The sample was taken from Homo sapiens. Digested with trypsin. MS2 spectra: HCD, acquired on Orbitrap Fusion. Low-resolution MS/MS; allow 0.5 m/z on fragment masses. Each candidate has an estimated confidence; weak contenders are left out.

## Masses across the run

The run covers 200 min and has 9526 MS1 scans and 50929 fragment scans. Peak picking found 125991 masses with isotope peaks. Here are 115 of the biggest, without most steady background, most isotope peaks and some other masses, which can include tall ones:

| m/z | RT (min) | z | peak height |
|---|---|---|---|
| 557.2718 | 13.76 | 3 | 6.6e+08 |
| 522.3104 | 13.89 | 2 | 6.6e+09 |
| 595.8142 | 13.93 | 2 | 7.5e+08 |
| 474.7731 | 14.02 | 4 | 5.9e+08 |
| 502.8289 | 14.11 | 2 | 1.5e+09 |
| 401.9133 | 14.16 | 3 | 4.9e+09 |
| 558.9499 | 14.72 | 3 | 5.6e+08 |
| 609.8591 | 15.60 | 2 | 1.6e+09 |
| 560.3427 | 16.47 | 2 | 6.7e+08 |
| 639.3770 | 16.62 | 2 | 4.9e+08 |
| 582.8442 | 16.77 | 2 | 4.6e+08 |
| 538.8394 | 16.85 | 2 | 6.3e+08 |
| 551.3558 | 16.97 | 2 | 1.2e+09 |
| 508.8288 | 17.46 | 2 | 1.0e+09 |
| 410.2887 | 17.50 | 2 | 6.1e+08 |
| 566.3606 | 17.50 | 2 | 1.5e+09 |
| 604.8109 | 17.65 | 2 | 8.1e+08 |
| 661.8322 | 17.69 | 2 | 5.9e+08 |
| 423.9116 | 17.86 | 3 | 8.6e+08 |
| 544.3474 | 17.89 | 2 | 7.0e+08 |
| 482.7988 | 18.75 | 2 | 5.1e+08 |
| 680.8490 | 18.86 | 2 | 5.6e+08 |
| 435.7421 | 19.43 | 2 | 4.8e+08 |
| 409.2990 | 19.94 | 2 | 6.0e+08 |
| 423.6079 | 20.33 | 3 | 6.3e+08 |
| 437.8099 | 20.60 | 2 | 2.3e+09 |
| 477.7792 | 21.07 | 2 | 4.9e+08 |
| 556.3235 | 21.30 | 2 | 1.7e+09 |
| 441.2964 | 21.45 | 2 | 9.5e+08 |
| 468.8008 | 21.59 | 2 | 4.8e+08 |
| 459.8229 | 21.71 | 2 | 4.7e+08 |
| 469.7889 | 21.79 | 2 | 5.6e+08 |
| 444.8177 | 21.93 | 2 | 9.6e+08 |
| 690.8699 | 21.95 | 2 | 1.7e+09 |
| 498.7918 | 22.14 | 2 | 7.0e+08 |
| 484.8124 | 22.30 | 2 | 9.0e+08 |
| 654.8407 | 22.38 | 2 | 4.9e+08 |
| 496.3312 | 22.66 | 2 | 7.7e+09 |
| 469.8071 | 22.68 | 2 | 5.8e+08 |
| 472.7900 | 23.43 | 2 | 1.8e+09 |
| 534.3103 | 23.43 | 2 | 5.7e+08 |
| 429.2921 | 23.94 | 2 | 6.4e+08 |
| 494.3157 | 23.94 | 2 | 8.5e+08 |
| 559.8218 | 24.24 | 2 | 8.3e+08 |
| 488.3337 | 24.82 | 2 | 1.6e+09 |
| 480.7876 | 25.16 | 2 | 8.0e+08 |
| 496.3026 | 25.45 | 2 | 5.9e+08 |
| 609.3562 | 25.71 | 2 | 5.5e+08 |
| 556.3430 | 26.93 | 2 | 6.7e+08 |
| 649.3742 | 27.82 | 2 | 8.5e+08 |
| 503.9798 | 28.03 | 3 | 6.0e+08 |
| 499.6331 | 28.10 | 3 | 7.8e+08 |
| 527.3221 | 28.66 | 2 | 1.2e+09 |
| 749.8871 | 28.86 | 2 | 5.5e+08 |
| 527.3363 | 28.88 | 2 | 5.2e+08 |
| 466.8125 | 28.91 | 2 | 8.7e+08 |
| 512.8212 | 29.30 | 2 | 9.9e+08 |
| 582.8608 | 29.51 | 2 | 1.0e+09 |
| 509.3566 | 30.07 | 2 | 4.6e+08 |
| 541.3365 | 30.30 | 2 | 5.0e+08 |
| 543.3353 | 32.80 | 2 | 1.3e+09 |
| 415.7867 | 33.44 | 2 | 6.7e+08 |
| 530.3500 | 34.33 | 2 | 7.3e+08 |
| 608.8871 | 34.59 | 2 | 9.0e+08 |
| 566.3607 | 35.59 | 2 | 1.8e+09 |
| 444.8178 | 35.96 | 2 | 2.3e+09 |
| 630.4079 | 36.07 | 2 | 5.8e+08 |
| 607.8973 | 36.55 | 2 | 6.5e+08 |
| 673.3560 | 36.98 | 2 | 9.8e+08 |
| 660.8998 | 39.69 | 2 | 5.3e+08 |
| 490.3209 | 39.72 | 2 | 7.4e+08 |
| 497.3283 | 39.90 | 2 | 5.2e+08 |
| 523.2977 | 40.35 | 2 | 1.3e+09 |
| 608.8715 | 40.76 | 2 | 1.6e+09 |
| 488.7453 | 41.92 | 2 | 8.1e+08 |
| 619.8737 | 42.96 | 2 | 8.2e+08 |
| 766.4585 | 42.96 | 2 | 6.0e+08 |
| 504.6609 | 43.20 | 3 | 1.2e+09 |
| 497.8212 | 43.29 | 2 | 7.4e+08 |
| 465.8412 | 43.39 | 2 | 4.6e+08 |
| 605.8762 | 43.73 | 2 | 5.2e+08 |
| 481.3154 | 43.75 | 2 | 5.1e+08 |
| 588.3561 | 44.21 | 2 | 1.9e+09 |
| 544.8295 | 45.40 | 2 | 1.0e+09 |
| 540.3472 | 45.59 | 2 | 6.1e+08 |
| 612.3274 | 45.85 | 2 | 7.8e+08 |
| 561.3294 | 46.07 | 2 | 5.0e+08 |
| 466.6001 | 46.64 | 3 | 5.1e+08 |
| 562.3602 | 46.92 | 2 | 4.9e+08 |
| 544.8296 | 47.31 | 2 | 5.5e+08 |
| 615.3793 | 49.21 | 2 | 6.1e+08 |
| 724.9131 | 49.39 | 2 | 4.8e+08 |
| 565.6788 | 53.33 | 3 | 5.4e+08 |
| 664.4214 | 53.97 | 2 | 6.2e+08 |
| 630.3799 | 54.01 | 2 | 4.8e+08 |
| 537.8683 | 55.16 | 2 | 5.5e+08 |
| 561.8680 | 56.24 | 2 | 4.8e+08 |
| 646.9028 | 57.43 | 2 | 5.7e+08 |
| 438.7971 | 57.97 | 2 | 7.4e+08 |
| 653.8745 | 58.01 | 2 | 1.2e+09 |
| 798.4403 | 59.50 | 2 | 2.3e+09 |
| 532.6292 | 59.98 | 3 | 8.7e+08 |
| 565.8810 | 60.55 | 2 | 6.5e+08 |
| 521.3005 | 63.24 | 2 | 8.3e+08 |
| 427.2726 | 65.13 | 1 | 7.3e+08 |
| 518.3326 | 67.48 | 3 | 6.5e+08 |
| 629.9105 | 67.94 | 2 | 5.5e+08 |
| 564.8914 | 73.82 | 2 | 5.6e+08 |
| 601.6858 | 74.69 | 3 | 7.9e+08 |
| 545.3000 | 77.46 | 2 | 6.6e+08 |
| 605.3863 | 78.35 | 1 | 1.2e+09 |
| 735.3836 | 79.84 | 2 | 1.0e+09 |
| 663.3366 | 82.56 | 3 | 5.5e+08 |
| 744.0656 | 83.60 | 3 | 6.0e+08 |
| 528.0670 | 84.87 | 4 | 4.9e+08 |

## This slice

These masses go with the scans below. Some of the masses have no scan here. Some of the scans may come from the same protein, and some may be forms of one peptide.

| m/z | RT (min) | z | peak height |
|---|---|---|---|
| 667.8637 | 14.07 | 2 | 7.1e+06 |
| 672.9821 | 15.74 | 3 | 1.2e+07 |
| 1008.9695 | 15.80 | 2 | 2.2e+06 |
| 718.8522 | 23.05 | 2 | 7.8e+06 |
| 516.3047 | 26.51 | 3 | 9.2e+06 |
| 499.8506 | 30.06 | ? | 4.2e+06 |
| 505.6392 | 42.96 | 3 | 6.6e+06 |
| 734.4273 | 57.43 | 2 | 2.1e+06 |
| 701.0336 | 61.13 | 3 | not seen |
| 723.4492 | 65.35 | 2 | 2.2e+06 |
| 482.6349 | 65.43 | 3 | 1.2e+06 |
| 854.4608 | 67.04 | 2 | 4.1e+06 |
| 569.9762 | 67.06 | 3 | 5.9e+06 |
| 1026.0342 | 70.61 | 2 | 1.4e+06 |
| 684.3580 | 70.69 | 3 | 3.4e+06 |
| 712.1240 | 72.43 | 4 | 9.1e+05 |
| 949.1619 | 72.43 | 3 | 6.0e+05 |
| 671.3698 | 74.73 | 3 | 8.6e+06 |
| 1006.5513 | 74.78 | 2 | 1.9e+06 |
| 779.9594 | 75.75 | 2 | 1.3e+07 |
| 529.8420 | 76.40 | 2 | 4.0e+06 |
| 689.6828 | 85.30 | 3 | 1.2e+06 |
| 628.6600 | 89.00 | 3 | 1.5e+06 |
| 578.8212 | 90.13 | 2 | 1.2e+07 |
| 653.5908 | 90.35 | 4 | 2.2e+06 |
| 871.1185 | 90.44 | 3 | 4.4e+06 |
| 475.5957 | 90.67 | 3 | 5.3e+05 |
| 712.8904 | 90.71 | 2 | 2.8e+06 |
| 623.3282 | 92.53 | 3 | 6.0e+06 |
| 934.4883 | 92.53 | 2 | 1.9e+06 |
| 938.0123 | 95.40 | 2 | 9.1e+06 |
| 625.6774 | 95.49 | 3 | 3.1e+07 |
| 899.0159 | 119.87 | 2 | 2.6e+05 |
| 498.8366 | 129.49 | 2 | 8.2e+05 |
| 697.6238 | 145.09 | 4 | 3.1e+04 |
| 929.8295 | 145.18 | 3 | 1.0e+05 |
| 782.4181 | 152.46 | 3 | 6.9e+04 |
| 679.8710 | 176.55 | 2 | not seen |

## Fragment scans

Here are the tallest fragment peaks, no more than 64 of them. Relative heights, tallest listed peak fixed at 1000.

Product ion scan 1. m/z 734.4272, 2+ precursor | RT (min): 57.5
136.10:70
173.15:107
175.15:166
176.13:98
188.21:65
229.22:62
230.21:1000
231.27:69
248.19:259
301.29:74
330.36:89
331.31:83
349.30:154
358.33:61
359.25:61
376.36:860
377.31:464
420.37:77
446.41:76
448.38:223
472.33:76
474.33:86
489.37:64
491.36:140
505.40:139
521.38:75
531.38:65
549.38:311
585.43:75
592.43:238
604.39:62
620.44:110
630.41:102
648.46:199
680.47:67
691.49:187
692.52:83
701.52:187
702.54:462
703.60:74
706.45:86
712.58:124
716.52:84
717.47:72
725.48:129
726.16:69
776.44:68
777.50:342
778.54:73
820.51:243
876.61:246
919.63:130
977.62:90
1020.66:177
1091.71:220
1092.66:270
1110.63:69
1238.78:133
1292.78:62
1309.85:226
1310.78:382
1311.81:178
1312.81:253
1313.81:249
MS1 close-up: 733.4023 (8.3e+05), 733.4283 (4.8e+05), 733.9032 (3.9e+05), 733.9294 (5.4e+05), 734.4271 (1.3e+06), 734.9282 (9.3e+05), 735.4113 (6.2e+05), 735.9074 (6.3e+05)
Fragment matches:
349.30 → a1
358.33 → y1-18
359.25 → y1-17
376.36 → y1
420.37 → a2
448.38 → b2
474.33 → y2-17
491.36 → y2
521.38 → a3
531.38 → b3-18
549.38 → b3
592.43 → y3
620.44 → a4
630.41 → b4-18
648.46 → b4
691.49 → y4
692.52 → y4+i
725.48 → parent-18(2+)
777.50 → b5
778.54 → b5+i
820.51 → y5
876.61 → b6
919.63 → y6
977.62 → b7
1020.66 → y7
1091.71 → y8
1092.66 → b8
Match: [+229.1629]-FATVEVTDK[+229.1629] [99%]
Source protein: Heme-binding protein 1 (HEBP1, Q9NRV9)

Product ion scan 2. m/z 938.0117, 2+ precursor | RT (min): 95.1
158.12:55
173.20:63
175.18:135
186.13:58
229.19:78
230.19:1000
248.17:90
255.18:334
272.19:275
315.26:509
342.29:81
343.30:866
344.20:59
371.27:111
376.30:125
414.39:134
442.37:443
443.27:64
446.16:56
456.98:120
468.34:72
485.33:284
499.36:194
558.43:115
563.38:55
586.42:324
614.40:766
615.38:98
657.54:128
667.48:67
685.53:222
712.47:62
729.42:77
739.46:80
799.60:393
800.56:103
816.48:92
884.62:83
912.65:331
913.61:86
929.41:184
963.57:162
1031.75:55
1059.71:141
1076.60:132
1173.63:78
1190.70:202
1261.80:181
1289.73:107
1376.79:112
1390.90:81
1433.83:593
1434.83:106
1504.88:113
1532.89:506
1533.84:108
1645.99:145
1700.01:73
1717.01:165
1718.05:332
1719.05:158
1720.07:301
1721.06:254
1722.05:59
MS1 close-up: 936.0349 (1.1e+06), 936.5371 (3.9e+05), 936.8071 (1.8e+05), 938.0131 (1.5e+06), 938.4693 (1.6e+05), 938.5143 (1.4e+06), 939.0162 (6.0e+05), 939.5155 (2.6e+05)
Fragment matches:
158.12 → y1-17
175.18 → y1
255.18 → y2-17
272.19 → y2
315.26 → a1
343.30 → b1
371.27 → y3
414.39 → a2
442.37 → b2
443.27 → b2+i
468.34 → y4-17
485.33 → y4
499.36 → b3
558.43 → a4
586.42 → b4
614.40 → y5
615.38 → y5+i
657.54 → a5
667.48 → b5-18
685.53 → b5
712.47 → y6-17
729.42 → y6
799.60 → b6
800.56 → b6+i
816.48 → y7
884.62 → a7
912.65 → b7
913.61 → b7+i
929.41 → parent-18(2+)
963.57 → y8
1031.75 → a8
1059.71 → b8
1076.60 → y9
1173.63 → y10-17
1190.70 → y10
1261.80 → b10
1289.73 → y11
1376.79 → y12
1390.90 → b11
1433.83 → y13
1434.83 → y13+i
1504.88 → b12
1532.89 → y14
1533.84 → y14+i
Match: [+229.1629]-LVGSVNLFSDENVPR [99%]
Source protein: Myb-binding protein 1A (MYBBP1A, Q9BQG0)

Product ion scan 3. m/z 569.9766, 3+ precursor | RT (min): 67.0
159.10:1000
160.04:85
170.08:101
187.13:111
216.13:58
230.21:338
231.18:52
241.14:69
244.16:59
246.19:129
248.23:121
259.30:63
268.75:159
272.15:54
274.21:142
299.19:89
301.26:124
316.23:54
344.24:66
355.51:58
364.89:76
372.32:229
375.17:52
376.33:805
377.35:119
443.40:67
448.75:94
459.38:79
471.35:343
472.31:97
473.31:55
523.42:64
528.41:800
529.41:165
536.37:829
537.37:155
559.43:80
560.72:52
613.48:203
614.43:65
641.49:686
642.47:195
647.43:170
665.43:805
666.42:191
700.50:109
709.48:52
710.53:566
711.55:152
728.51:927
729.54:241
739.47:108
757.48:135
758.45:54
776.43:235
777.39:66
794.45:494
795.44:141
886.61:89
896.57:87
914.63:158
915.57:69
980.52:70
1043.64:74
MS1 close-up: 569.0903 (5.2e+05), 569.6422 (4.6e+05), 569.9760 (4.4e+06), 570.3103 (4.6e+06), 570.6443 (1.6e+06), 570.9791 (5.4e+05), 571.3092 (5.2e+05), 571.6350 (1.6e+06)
Fragment matches:
159.10 → W immonium
268.75 → y2(2+)
301.26 → b1
344.24 → a2
364.89 → b6(2+)
372.32 → b2
376.33 → y1
377.35 → y1+i
443.40 → a3
471.35 → b3
472.31 → b3+i
528.41 → b4
529.41 → b4+i
536.37 → y2
537.37 → y2+i
641.49 → b5
642.47 → b5+i
647.43 → y3-18
665.43 → y3
666.42 → y3+i
710.53 → b6-18
711.55 → b6-18+i
728.51 → b6
729.54 → b6+i
776.43 → y4-18
794.45 → y4
795.44 → y4+i
896.57 → b7-18
914.63 → b7
915.57 → b7+i
980.52 → y5
1043.64 → b8
Match: [+229.1629]-AAVGLSWEEC[+57.0215]K[+229.1629] [99%]
Source protein: Fatty acid synthase (FASN, P49327)

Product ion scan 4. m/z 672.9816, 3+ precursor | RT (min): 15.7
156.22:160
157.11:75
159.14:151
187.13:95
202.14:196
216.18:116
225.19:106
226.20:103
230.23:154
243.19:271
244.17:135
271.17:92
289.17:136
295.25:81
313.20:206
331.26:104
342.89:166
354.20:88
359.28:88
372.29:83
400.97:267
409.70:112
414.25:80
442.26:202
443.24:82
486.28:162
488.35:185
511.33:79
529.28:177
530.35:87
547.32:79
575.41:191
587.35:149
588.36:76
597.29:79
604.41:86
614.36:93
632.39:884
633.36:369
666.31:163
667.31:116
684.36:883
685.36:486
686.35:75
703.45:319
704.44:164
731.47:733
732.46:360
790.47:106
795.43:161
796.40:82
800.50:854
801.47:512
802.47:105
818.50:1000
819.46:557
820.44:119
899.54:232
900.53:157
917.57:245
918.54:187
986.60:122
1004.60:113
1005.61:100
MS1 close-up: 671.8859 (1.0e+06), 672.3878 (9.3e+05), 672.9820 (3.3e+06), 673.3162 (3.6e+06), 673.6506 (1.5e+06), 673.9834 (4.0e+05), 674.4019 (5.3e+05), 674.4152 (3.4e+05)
Fragment matches:
156.22 → y1
225.19 → y2-18
243.19 → y2
331.26 → a1
342.89 → y6(2+)
354.20 → y3-18
359.28 → b1
372.29 → y3
486.28 → y4
488.35 → b2
547.32 → a3
575.41 → b3
587.35 → y5
588.36 → y5+i
604.41 → a4
614.36 → b4-18
632.39 → b4
633.36 → b4+i
684.36 → y6
685.36 → y6+i
703.45 → a5
731.47 → b5
732.46 → b5+i
790.47 → a6
795.43 → y7-17
796.40 → y7-17+i
800.50 → b6-18
801.47 → b6-18+i
818.50 → b6
819.46 → b6+i
899.54 → y8 or b7-18
917.57 → b7
986.60 → b8-18
1004.60 → b8
Match: [+229.1629]-EESGVSVSNSQPTNESH [99%]
Source protein: Equilibrative nucleoside transporter 1 (SLC29A1, Q99808)

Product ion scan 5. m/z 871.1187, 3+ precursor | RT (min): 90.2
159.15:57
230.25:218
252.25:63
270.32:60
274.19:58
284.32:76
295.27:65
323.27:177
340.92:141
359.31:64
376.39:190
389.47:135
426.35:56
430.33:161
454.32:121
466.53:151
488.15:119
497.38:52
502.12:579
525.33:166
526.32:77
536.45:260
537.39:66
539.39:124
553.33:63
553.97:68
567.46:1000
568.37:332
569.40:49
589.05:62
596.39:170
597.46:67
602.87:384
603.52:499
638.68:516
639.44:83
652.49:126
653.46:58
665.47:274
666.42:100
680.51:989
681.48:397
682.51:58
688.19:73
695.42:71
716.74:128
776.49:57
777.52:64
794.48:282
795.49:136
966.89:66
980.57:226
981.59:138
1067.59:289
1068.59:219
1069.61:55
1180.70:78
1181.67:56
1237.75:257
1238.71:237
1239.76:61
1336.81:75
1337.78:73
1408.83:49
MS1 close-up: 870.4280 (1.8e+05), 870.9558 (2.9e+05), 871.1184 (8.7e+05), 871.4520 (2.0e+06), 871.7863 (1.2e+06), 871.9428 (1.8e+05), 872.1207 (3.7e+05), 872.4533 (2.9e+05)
Relative to scan 3, the neutral mass is about 903.43 Da heavier. Shared peaks include scan 3's y1, y2, y3, y4 and y5.
Fragment matches:
159.15 → W immonium
284.32 → b3(2+)
340.92 → b4(2+)
376.39 → y1
389.47 → b5(2+)
430.33 → b2
466.53 → b7(2+)
502.12 → b8(2+)
536.45 → y2
537.39 → y2+i
539.39 → a3
567.46 → b3 or b9(2+)
602.87 → b10(2+)
638.68 → b11(2+)
652.49 → a4
665.47 → y3
666.42 → y3+i
680.51 → b4
681.48 → b4+i
688.19 → b12(2+)
695.42 → y10-18(2+)
716.74 → b13(2+)
776.49 → y4-18
777.52 → b5
794.48 → y4
795.49 → y4+i
980.57 → y5
981.59 → y5+i
1067.59 → y6
1068.59 → y6+i
1180.70 → y7
1181.67 → y7+i
1237.75 → y8
1238.71 → y8+i
1336.81 → y9
1337.78 → y9+i
Match: [+229.1629]-EAHLPPGAMAAVGLSWEEC[+57.0215]K[+229.1629] [99%]
Source protein: Fatty acid synthase (FASN, P49327)

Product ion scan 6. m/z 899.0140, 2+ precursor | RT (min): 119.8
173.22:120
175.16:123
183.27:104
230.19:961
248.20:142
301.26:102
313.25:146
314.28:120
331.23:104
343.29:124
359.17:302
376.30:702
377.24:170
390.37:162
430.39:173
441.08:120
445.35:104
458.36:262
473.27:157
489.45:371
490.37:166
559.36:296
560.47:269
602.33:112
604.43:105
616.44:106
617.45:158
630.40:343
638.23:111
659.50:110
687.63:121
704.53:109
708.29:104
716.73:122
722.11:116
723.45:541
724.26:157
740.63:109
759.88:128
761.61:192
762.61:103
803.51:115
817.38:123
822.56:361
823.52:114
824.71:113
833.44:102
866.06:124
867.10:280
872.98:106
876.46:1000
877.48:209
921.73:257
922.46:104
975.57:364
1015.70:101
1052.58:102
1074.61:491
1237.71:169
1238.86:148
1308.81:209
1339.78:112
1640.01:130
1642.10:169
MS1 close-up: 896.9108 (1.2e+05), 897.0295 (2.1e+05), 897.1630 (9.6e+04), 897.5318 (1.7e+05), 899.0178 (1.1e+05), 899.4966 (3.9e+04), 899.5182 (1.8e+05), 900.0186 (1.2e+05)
Fragment matches:
331.23 → a1
359.17 → b1
376.30 → y1
377.24 → y1+i
430.39 → a2
458.36 → b2
489.45 → y2
490.37 → y2+i
559.36 → b3
560.47 → y3
602.33 → a4
630.40 → b4
723.45 → y4
724.26 → y4+i
822.56 → y5
823.52 → y5+i
876.46 → b6
877.48 → b6+i
921.73 → y6
975.57 → b7
1074.61 → b8
1237.71 → b9
1308.81 → b10
1339.78 → y10
Match: [+229.1629]-T[+27.9949]VTAMDVVYALK[+229.1629] [45%]; [+229.1629]-TVT[+27.9949]AMDVVYALK[+229.1629] [40%]
Same sequence; the site is what is uncertain.
Source protein: Histone H4 (H4C1, P62805)

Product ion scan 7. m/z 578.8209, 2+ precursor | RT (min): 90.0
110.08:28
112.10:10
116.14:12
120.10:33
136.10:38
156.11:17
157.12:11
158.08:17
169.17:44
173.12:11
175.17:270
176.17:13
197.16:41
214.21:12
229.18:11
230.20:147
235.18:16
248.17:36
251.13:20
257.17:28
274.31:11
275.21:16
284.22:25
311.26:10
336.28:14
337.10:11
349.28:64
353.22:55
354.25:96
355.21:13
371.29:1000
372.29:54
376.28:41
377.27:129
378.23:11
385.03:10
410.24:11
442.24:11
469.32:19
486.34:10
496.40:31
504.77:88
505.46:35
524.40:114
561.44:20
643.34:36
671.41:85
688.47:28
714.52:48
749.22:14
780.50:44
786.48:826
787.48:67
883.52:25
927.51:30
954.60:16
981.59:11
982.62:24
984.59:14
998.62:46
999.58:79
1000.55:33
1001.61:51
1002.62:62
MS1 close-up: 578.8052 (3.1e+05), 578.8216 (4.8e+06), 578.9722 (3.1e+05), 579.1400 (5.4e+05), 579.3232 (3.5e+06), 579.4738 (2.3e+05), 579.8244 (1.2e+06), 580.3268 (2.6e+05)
Fragment matches:
120.10 → F immonium
175.17 → y1
257.17 → y2-17
349.28 → a1
353.22 → y3-18
354.25 → y3-17
355.21 → y3-17+i
371.29 → y3
372.29 → y3+i
377.27 → b1
378.23 → b1+i
496.40 → a2
524.40 → b2
643.34 → a3
671.41 → b3
780.50 → y6
786.48 → b4
787.48 → b4+i
883.52 → b5
982.62 → b6
Match: [+229.1629]-FFFDPVR [99%]
Source protein: Lymphoid-specific helicase (HELLS, Q9NRZ9)

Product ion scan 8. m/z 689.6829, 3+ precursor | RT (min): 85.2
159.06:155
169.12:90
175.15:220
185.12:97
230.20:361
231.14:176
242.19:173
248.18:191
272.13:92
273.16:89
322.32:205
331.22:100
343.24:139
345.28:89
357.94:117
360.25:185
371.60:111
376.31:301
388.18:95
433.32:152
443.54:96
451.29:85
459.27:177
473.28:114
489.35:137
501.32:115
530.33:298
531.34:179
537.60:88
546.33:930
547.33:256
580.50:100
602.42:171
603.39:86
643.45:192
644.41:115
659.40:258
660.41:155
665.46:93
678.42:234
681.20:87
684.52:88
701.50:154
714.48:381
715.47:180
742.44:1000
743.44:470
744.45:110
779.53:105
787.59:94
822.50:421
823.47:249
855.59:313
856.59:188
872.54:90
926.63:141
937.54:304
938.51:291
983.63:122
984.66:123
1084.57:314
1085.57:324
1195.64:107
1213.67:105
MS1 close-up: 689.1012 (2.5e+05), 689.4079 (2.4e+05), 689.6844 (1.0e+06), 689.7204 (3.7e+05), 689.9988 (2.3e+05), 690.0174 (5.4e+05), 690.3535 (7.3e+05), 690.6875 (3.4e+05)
Fragment matches:
175.15 → y1
230.20 → y4(2+)
343.24 → y3-17
345.28 → b1
360.25 → y3
459.27 → y4
489.35 → b3
530.33 → y5
546.33 → b4
547.33 → b4+i
643.45 → b5
659.40 → y6
714.48 → a6
742.44 → b6
743.44 → b6+i
822.50 → y7
823.47 → y7+i
855.59 → b7
856.59 → b7+i
937.54 → y8
983.63 → b8
1084.57 → y9
1195.64 → y10-17
Match: [+229.1629]-DSGGPVLQFDYEAVANR [99%]
Source protein: Ribosomal RNA processing protein 1 homolog A (RRP1, P56182)

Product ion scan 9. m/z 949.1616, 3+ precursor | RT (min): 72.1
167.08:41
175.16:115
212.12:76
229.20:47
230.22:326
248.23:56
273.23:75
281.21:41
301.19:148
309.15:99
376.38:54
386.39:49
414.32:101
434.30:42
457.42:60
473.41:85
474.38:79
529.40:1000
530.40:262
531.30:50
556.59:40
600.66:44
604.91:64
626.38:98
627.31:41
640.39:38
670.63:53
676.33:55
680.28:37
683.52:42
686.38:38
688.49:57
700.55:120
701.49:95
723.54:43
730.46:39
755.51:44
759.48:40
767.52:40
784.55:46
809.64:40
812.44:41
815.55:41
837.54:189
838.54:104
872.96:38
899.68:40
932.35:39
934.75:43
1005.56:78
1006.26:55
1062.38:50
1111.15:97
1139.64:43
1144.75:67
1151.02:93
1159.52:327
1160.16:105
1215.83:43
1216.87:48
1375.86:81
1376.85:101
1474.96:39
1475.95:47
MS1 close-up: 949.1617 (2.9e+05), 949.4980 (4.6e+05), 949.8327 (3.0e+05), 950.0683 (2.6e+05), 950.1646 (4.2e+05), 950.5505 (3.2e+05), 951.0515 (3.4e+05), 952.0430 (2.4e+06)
Fragment matches:
175.16 → y1
273.23 → a1
301.19 → b1
386.39 → a2
414.32 → b2
457.42 → y4-17
529.40 → b3
530.40 → b3+i
626.38 → b4
627.31 → b4+i
683.52 → y6-17
686.38 → b10(2+)
688.49 → y10(2+)
700.55 → y6
723.54 → b5
837.54 → b6
838.54 → b6+i
899.68 → y13(2+)
1144.75 → y8
1159.52 → y18(2+)
1215.83 → y9
1216.87 → y19(2+)
1375.86 → y10
1474.96 → y11
Match: [+229.1629]-ALDPPNPNC[+57.0215]YVC[+57.0215]ASK[+229.1629]PEVTVR [99%]
Source protein: SUMO-activating enzyme subunit 2 (UBA2, Q9UBT2)

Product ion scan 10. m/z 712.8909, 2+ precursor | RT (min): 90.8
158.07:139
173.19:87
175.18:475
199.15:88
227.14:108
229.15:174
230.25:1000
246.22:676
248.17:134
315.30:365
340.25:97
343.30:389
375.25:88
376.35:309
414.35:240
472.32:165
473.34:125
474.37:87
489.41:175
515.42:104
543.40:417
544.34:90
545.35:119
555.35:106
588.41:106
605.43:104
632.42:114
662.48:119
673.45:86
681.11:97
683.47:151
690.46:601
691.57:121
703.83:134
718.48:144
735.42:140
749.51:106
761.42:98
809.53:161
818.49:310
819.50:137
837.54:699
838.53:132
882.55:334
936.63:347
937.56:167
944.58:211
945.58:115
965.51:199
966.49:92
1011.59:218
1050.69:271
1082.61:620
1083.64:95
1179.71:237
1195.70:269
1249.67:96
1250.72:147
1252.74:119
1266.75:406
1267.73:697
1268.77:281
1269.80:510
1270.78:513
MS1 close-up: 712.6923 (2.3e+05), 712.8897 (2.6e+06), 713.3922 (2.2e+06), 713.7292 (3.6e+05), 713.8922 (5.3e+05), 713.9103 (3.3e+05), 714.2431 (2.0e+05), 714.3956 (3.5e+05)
Fragment matches:
175.18 → y1
229.15 → y2-17
246.22 → y2
315.30 → a1
343.30 → b1
375.25 → y3
414.35 → b2
472.32 → y4-17
489.41 → y4
515.42 → a3
543.40 → b3
544.34 → b3+i
588.41 → y5
662.48 → a4
690.46 → b4
691.57 → b4+i
703.83 → parent-18(2+)
735.42 → y6
809.53 → a5
837.54 → b5
838.53 → b5+i
882.55 → y7
936.63 → b6
937.56 → b6+i
1011.59 → y8
1050.69 → b7
1082.61 → y9
1083.64 → y9+i
1179.71 → b8
1250.72 → b9
Match: [+229.1629]-LAEFFVNEAR [99%]
Source protein: Gamma-glutamyl hydrolase (GGH, Q92820)

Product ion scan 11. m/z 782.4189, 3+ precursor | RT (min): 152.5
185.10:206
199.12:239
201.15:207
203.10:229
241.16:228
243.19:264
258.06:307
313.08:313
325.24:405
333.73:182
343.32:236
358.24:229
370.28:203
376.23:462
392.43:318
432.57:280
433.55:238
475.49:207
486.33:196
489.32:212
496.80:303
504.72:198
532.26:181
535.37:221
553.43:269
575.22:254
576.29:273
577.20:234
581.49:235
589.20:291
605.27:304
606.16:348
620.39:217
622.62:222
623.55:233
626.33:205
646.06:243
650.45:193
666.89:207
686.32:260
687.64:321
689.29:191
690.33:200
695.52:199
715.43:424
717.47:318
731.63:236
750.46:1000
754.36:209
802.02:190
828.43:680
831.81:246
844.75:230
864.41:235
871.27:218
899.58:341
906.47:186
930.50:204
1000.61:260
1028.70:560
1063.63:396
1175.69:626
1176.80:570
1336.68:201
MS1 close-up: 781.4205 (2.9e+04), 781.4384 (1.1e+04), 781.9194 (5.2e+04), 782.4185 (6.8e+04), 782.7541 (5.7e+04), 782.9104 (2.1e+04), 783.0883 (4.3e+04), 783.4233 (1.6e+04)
Fragment matches:
203.10 → y2
535.37 → b3
717.47 → b11(2+)
750.46 → b5
1063.63 → b8
1336.68 → b10
Match: [+229.1629]-M[+15.9949]SASQLEALC[+57.0215]PQVINAALAL [90%]
Source protein: Catenin alpha-1 (CTNNA1, P35221)

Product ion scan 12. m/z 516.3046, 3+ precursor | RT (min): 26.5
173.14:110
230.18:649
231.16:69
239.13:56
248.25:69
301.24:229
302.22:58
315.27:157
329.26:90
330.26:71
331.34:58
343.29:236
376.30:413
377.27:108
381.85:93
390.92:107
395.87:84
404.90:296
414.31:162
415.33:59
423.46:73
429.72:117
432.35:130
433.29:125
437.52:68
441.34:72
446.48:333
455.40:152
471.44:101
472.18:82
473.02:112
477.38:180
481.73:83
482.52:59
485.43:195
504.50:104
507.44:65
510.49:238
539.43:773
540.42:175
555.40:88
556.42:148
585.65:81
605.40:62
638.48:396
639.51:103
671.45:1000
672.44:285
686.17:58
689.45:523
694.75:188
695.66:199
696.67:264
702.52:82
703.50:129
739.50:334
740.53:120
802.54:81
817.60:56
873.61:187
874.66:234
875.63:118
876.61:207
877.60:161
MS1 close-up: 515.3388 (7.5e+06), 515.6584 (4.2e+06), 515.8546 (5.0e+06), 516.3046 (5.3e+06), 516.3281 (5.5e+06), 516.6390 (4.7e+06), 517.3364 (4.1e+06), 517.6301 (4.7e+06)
Fragment matches:
301.24 → b1
376.30 → y1
377.27 → y1+i
395.87 → b6-18(2+)
404.90 → b6(2+)
414.31 → b2
415.33 → b2+i
446.48 → b7-18(2+)
455.40 → b7(2+)
485.43 → b3
510.49 → parent-18(3+)
539.43 → y2
540.42 → y2+i
556.42 → b4
638.48 → y3
639.51 → y3+i
671.45 → b5
672.44 → b5+i
739.50 → y4
740.53 → y4+i
876.61 → y5
Match: [+229.1629]-ALAADHTVYK[+229.1629] [99%]
Source protein: Quinone oxidoreductase (CRYZ, Q08257)

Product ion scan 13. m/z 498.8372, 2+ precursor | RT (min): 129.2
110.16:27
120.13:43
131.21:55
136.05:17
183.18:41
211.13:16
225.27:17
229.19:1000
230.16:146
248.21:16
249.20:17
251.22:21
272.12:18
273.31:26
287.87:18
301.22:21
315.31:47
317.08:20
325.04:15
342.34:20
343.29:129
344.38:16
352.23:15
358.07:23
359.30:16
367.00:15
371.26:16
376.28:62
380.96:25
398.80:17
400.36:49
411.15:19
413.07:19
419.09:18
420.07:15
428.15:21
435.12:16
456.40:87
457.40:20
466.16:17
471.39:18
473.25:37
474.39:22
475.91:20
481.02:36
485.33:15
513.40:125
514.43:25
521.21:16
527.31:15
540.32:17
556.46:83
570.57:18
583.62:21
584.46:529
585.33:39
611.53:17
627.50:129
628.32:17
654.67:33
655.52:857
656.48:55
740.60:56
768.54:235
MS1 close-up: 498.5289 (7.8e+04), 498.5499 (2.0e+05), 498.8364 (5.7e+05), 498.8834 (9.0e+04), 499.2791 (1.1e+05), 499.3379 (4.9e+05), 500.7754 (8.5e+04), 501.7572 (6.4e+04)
Fragment matches:
229.19 → y2
315.31 → a1
343.29 → b1
456.40 → b2
457.40 → b2+i
513.40 → b3
514.43 → b3+i
556.46 → a4
584.46 → b4
585.33 → b4+i
627.50 → a5
655.52 → b5
656.48 → b5+i
740.60 → a6
768.54 → b6
Match: [+229.1629]-LLGAALPL [98%]
Source protein: Myb-binding protein 1A (MYBBP1A, Q9BQG0)

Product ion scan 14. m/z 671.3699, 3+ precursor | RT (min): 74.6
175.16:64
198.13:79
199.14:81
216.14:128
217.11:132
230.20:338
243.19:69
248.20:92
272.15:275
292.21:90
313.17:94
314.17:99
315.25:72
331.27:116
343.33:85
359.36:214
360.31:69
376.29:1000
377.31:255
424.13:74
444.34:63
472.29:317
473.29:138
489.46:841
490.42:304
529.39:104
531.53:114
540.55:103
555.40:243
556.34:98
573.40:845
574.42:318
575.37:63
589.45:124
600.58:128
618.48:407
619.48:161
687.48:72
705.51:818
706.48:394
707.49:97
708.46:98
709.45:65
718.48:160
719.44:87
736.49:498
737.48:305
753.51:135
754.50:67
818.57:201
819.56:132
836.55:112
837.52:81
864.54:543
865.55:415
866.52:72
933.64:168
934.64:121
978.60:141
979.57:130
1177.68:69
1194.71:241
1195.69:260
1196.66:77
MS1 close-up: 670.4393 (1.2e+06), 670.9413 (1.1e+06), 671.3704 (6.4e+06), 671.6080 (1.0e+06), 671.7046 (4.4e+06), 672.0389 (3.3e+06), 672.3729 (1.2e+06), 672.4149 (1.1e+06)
Fragment matches:
331.27 → a1
359.36 → b1 or y1-17
376.29 → y1
377.31 → y1+i
444.34 → a2
472.29 → b2
473.29 → b2+i
489.46 → y2
490.42 → y2+i
531.53 → b7-18(2+)
540.55 → b7(2+)
555.40 → b3-18
556.34 → b3-18+i
573.40 → b3
574.42 → b3+i
618.48 → y3
619.48 → y3+i
687.48 → y4-18
705.51 → y4
706.48 → y4+i
708.46 → a4
718.48 → b4-18
719.44 → b4-18+i
736.49 → b4
737.48 → b4+i
753.51 → b11-18(2+)
818.57 → y5
819.56 → y5+i
836.55 → a5
864.54 → b5
933.64 → y6
934.64 → y6+i
978.60 → b6
1177.68 → b8-17
1194.71 → b8
Match: [+229.1629]-ELTYQNTDLSEIK[+229.1629] [99%]
Source protein: Leucine-rich repeat flightless-interacting protein 1 (LRRFIP1, Q32MZ4)

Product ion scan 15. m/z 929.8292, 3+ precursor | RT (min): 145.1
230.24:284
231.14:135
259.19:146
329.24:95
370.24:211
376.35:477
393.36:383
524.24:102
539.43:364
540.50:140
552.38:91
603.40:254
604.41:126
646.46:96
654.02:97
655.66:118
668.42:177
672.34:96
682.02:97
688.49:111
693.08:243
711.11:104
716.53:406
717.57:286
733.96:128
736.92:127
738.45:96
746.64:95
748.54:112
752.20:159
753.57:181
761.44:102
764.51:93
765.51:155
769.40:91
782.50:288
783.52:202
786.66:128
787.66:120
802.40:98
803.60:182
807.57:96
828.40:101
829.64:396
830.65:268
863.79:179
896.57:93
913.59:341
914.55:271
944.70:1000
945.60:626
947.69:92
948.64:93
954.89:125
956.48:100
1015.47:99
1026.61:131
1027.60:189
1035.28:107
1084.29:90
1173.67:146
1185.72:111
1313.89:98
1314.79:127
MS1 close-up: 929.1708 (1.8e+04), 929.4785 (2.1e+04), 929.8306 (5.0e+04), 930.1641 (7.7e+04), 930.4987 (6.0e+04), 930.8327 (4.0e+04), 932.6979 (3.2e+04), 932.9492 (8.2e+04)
Fragment matches:
376.35 → y1
393.36 → b1
539.43 → y2
540.50 → y2+i
603.40 → b3
604.41 → b3+i
668.42 → y3
688.49 → a4
693.08 → b11(2+)
716.53 → b4
764.51 → y4-18
765.51 → y4-17
782.50 → y4
829.64 → b5
913.59 → y5
944.70 → b6
945.60 → b6+i
1026.61 → y6
1084.29 → y17-18(2+)
1173.67 → y7
1185.72 → b9
1313.89 → b10
Match: [+229.1629]-YPLIIDPSGQATEFIMNEYK[+229.1629] [99%]
Source protein: Cytoplasmic dynein 1 heavy chain 1 (DYNC1H1, Q14204)

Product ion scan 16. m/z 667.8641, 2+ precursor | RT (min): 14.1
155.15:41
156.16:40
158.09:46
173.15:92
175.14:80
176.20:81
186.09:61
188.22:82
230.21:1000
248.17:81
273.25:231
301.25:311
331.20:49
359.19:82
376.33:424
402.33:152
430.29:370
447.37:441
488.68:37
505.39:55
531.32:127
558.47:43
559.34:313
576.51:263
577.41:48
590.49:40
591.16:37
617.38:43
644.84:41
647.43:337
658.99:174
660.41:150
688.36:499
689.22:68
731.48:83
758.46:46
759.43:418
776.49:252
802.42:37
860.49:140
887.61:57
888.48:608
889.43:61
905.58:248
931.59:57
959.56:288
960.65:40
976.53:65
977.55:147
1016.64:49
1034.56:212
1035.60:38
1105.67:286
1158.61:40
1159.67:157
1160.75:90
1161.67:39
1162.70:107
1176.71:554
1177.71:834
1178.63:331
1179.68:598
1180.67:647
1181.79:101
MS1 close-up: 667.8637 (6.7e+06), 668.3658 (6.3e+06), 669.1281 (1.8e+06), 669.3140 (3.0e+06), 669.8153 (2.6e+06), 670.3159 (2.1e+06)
Fragment matches:
273.25 → a1
301.25 → b1
376.33 → y1
402.33 → a2
430.29 → b2
447.37 → y2
531.32 → a3
558.47 → y3-18
559.34 → b3
576.51 → y3
577.41 → y3+i
647.43 → y4
658.99 → parent-18(2+)
660.41 → a4
688.36 → b4
689.22 → b4+i
731.48 → a5
758.46 → y5-18
759.43 → b5
776.49 → y5
860.49 → a6
887.61 → y6-18
888.48 → b6
889.43 → b6+i
905.58 → y6
931.59 → a7
959.56 → b7
960.65 → b7+i
1016.64 → y7-18
1034.56 → y7
1035.60 → y7+i
Match: [+229.1629]-AEEEAEAK[+229.1629] [99%]
Source protein: Probable ATP-dependent RNA helicase DDX23 (DDX23, Q9BUQ8) (or a close relative)

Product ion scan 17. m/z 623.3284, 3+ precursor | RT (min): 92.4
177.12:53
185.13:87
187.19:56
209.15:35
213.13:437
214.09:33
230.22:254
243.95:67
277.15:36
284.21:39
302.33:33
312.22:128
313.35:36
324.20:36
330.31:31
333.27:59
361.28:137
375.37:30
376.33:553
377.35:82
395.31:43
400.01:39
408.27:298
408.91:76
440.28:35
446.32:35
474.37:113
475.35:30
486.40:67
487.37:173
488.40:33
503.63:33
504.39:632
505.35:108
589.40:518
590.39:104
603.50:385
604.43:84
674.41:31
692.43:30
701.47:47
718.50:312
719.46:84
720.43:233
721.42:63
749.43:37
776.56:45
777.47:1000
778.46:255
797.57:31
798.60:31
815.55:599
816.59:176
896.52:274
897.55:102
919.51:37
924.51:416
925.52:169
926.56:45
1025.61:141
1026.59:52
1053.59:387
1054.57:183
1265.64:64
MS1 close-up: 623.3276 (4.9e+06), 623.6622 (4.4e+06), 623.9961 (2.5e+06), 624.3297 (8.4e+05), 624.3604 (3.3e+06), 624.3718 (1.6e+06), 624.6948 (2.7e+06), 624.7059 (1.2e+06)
Fragment matches:
302.33 → y3(2+)
333.27 → a1
361.28 → b1
376.33 → y1
377.35 → y1+i
408.27 → y5(2+)
446.32 → a2
474.37 → b2
475.35 → b2+i
486.40 → y2-18
487.37 → y2-17
488.40 → y2-17+i
504.39 → y2
505.35 → y2+i
589.40 → b3
590.39 → b3+i
603.50 → y3
604.43 → y3+i
692.43 → a4
701.47 → y4-17
718.50 → y4
719.46 → y4+i
720.43 → b4
721.42 → b4+i
749.43 → a5
777.47 → b5
778.46 → b5+i
797.57 → y5-18
798.60 → y5-17
815.55 → y5
816.59 → y5+i
896.52 → a6
924.51 → b6
925.52 → b6+i
1025.61 → a7
1053.59 → b7
1054.57 → b7+i
1265.64 → b9
Match: [+229.1629]-MIDMGFEPDVQK[+229.1629] [99%]
Source protein: Probable ATP-dependent RNA helicase DDX23 (DDX23, Q9BUQ8)

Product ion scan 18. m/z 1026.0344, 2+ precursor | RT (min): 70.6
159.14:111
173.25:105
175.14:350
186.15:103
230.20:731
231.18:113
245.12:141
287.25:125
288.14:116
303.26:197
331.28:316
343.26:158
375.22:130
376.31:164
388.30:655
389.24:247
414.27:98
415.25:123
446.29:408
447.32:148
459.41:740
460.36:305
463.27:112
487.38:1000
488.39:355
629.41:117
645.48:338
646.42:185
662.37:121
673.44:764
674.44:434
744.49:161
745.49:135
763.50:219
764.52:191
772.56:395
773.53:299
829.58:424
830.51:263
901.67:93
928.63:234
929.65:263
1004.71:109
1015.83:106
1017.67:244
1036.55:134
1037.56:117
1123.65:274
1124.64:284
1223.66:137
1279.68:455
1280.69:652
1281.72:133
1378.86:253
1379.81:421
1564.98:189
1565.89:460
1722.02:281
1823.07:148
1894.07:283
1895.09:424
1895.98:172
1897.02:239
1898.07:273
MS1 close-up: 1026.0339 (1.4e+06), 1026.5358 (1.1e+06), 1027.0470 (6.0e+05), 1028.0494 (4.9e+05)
Fragment matches:
159.14 → W immonium
175.14 → y1
245.12 → y2-17
303.26 → a1
331.28 → b1
375.22 → y3
388.30 → b2
389.24 → b2+i
446.29 → y4
447.32 → y4+i
459.41 → a3
487.38 → b3
488.39 → b3+i
645.48 → a4
662.37 → y6
673.44 → b4
674.44 → b4+i
744.49 → a5
763.50 → y7
772.56 → b5
829.58 → b6
830.51 → b6+i
928.63 → b7
1015.83 → b8
1036.55 → y10
1123.65 → y11
1279.68 → y13
1378.86 → y14
1564.98 → y15
Match: [+229.1629]-TGVWVGVSGSETSEALSR [99%]
Source protein: Fatty acid synthase (FASN, P49327)

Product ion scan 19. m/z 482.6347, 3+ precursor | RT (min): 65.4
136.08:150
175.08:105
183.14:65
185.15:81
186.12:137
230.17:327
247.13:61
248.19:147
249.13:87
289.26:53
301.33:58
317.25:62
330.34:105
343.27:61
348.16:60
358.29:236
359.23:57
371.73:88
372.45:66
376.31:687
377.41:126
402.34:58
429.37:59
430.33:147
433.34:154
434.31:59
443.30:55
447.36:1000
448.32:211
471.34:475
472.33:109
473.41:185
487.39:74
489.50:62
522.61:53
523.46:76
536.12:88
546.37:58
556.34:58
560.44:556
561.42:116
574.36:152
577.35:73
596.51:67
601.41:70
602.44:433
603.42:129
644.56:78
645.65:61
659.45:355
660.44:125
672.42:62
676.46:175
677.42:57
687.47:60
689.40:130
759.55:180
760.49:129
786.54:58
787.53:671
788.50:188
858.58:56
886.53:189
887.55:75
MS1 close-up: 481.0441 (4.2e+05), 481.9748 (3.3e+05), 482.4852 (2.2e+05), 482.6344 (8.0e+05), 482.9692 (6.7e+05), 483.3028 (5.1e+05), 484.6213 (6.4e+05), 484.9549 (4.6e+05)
Fragment matches:
358.29 → b1
359.23 → b1+i
376.31 → y1
377.41 → y1+i
429.37 → y2-18
430.33 → y2-17
443.30 → a2
447.36 → y2
448.32 → y2+i
471.34 → b2
472.33 → b2+i
536.12 → b8(2+)
560.44 → y3
561.42 → y3+i
574.36 → a3
602.44 → b3
603.42 → b3+i
659.45 → b4 or y4
787.53 → y5
788.50 → y5+i
886.53 → b6
887.55 → b6+i
Match: [+229.1629]-QLMGQVLAK[+229.1629] [99%]
Source protein: Myb-binding protein 1A (MYBBP1A, Q9BQG0)

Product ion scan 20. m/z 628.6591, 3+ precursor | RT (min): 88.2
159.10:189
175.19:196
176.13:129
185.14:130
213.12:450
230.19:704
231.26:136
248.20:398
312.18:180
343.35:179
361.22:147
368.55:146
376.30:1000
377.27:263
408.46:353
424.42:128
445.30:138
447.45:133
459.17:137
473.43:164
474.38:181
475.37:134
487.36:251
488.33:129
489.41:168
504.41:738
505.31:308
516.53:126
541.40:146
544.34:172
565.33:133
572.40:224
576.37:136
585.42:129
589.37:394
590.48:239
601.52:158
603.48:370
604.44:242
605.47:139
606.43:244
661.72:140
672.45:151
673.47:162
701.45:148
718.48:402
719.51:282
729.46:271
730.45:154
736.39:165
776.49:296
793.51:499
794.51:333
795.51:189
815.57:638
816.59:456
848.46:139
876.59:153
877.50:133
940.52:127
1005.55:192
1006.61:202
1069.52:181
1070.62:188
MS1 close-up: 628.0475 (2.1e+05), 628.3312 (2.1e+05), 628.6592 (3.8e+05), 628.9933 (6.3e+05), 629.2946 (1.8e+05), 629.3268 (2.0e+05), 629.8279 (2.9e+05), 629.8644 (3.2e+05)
Relative to scan 17, the neutral mass is about 15.99 Da heavier. The peaks in common include that scan's b2, b3, y1, y2, y3, y4, y5 and y5(2+). Shifted by that mass: that scan's b4 to 736.39, b5 to 793.51, b6 to 940.52, b7 to 1069.52.
Fragment matches:
361.22 → b1
376.30 → y1
377.27 → y1+i
408.46 → y5(2+)
474.38 → b2
487.36 → y2-17
504.41 → y2
505.31 → y2+i
585.42 → y3-18
589.37 → b3
603.48 → y3
701.45 → y4-17
718.48 → y4
736.39 → b4
793.51 → b5
815.57 → y5
940.52 → b6
1069.52 → b7
Match: [+229.1629]-MIDM[+15.9949]GFEPDVQK[+229.1629] [95%]
Source protein: Probable ATP-dependent RNA helicase DDX23 (DDX23, Q9BUQ8)

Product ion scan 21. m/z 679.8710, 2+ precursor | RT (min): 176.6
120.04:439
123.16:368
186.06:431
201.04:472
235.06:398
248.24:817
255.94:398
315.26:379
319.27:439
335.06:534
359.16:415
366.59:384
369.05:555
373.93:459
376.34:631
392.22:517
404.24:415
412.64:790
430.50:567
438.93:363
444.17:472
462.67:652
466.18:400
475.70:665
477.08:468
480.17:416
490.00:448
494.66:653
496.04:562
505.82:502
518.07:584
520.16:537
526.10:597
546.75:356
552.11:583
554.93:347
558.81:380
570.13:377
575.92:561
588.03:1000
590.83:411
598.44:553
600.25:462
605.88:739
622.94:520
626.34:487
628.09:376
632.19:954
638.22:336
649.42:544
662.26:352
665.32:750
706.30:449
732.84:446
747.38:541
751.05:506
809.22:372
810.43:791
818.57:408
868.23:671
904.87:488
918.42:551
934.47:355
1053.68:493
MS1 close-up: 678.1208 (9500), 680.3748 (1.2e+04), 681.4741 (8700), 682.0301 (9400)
Fragment matches: no ion series assigned
Match: unassigned

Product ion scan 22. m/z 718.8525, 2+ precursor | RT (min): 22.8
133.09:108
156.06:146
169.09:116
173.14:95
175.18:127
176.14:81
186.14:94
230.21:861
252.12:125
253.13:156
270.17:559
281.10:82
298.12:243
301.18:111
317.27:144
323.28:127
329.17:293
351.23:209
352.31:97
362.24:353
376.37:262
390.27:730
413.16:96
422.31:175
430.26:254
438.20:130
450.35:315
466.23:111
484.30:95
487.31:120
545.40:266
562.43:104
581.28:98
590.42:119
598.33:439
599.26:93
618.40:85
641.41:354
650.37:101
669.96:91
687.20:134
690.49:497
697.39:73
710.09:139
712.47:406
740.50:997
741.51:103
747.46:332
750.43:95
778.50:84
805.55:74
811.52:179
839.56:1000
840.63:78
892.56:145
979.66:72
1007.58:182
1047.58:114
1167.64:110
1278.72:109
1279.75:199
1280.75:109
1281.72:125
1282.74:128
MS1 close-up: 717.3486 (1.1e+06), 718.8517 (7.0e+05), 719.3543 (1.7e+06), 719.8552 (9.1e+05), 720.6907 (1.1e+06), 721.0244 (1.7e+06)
Fragment matches:
133.09 → y1
252.12 → y2-18
253.13 → y2-17
270.17 → y2
362.24 → a1
390.27 → b1
413.16 → y3-17
430.26 → y3
484.30 → y4-17
487.31 → b2
581.28 → y5-17
598.33 → y5
599.26 → y5+i
641.41 → b4
697.39 → y6
710.09 → parent-18(2+)
740.50 → b5
741.51 → b5+i
811.52 → a6
839.56 → b6
840.63 → b6+i
979.66 → a8
1007.58 → b8
1047.58 → y10
1167.64 → b9
Match: [+229.1629]-C[+57.0215]PPGVVPAC[+57.0215]HN [99%]
Source protein: Fatty acid synthase (FASN, P49327)

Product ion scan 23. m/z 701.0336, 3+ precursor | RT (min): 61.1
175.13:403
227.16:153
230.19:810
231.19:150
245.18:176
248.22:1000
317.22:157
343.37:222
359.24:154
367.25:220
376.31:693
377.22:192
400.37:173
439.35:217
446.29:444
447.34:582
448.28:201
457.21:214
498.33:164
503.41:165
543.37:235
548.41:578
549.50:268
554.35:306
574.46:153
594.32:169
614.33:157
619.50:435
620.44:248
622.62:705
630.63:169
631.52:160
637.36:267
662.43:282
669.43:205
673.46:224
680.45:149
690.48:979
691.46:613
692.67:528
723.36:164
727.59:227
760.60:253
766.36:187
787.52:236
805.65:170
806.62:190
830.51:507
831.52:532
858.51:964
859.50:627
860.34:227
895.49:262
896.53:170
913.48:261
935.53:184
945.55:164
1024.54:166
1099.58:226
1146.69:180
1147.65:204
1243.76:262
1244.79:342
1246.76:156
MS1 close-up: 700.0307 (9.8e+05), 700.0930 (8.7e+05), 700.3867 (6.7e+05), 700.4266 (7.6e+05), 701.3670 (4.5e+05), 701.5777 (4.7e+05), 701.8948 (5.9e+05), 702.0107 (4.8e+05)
Fragment matches:
317.22 → b1
376.31 → y1
377.22 → y1+i
446.29 → b2
447.34 → y2
448.28 → y2+i
543.37 → b3
548.41 → y3
549.50 → y3+i
619.50 → y4
622.62 → y10(2+)
662.43 → a4
673.46 → y5-17
690.48 → y5
787.52 → b5 or y6-18
805.65 → y6
830.51 → a6
858.51 → b6
859.50 → b6+i
1146.69 → y9
1243.76 → y10
Match: [+229.1629]-SEPFPAPPEDDAATAK[+229.1629] [99%]
Source protein: Katanin p80 WD40 repeat-containing subunit B1 (KATNB1, Q9BVA0)

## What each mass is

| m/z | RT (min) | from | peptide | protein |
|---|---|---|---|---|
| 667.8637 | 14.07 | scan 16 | [+229.1629]-AEEEAEAK[+229.1629] | DDX23 (or a close relative) |
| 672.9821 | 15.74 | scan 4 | [+229.1629]-EESGVSVSNSQPTNESH | SLC29A1 |
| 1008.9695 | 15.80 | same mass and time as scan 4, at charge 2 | [+229.1629]-EESGVSVSNSQPTNESH | SLC29A1 |
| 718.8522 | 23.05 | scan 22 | [+229.1629]-C[+57.0215]PPGVVPAC[+57.0215]HN | FASN |
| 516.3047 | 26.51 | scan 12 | [+229.1629]-ALAADHTVYK[+229.1629] | CRYZ |
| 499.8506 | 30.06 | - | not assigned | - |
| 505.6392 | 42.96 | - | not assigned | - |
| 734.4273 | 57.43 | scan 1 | [+229.1629]-FATVEVTDK[+229.1629] | HEBP1 |
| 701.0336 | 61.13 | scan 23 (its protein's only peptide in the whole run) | [+229.1629]-SEPFPAPPEDDAATAK[+229.1629] | KATNB1 (rests on one peptide) |
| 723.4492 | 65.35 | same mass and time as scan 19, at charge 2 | [+229.1629]-QLMGQVLAK[+229.1629] | MYBBP1A |
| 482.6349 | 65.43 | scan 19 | [+229.1629]-QLMGQVLAK[+229.1629] | MYBBP1A |
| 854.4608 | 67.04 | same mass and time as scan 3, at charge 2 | [+229.1629]-AAVGLSWEEC[+57.0215]K[+229.1629] | FASN |
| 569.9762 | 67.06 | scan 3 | [+229.1629]-AAVGLSWEEC[+57.0215]K[+229.1629] | FASN |
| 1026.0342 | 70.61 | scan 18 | [+229.1629]-TGVWVGVSGSETSEALSR | FASN |
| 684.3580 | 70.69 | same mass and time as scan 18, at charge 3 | [+229.1629]-TGVWVGVSGSETSEALSR | FASN |
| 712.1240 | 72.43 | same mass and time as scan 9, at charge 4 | [+229.1629]-ALDPPNPNC[+57.0215]YVC[+57.0215]ASK[+229.1629]PEVTVR | UBA2 |
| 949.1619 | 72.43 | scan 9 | [+229.1629]-ALDPPNPNC[+57.0215]YVC[+57.0215]ASK[+229.1629]PEVTVR | UBA2 |
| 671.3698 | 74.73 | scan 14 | [+229.1629]-ELTYQNTDLSEIK[+229.1629] | LRRFIP1 |
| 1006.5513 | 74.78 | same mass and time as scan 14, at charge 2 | [+229.1629]-ELTYQNTDLSEIK[+229.1629] | LRRFIP1 |
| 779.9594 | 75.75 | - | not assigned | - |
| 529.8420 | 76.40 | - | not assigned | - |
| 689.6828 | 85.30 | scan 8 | [+229.1629]-DSGGPVLQFDYEAVANR | RRP1 |
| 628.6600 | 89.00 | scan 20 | [+229.1629]-MIDM[+15.9949]GFEPDVQK[+229.1629] | DDX23 |
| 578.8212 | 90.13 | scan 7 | [+229.1629]-FFFDPVR | HELLS |
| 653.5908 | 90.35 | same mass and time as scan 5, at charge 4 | [+229.1629]-EAHLPPGAMAAVGLSWEEC[+57.0215]K[+229.1629] | FASN |
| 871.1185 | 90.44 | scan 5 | [+229.1629]-EAHLPPGAMAAVGLSWEEC[+57.0215]K[+229.1629] | FASN |
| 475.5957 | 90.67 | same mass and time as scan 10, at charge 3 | [+229.1629]-LAEFFVNEAR | GGH |
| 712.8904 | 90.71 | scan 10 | [+229.1629]-LAEFFVNEAR | GGH |
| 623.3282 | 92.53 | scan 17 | [+229.1629]-MIDMGFEPDVQK[+229.1629] | DDX23 |
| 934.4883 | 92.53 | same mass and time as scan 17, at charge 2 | [+229.1629]-MIDMGFEPDVQK[+229.1629] | DDX23 |
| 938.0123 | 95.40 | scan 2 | [+229.1629]-LVGSVNLFSDENVPR | MYBBP1A |
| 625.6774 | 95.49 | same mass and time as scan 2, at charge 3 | [+229.1629]-LVGSVNLFSDENVPR | MYBBP1A |
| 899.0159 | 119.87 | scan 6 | [+229.1629]-T[+27.9949]VTAMDVVYALK[+229.1629] (site uncertain) | H4C1 |
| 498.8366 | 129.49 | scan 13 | [+229.1629]-LLGAALPL | MYBBP1A |
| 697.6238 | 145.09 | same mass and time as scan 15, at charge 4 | [+229.1629]-YPLIIDPSGQATEFIMNEYK[+229.1629] | DYNC1H1 |
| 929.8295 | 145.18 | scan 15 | [+229.1629]-YPLIIDPSGQATEFIMNEYK[+229.1629] | DYNC1H1 |
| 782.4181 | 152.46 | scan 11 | [+229.1629]-M[+15.9949]SASQLEALC[+57.0215]PQVINAALAL | CTNNA1 |
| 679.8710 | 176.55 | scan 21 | not assigned | - |

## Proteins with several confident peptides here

- Scans 2, 13 and 19: 3 peptides of Myb-binding protein 1A (MYBBP1A, Q9BQG0). These scans cover residues 232-246, 308-315 and 1054-1062 of its 1328 residues.
- Scans 3, 5, 18 and 22: 4 peptides of Fatty acid synthase (FASN, P49327). These scans cover residues 105-122, 612-631 and 634-644 of its 2511 residues.
- Scans 16, 17 and 20: 2 peptides of Probable ATP-dependent RNA helicase DDX23 (DDX23, Q9BUQ8). These scans cover residues 153-160 and 554-565 of its 820 residues. 1 of the peptides could also come from a close relative.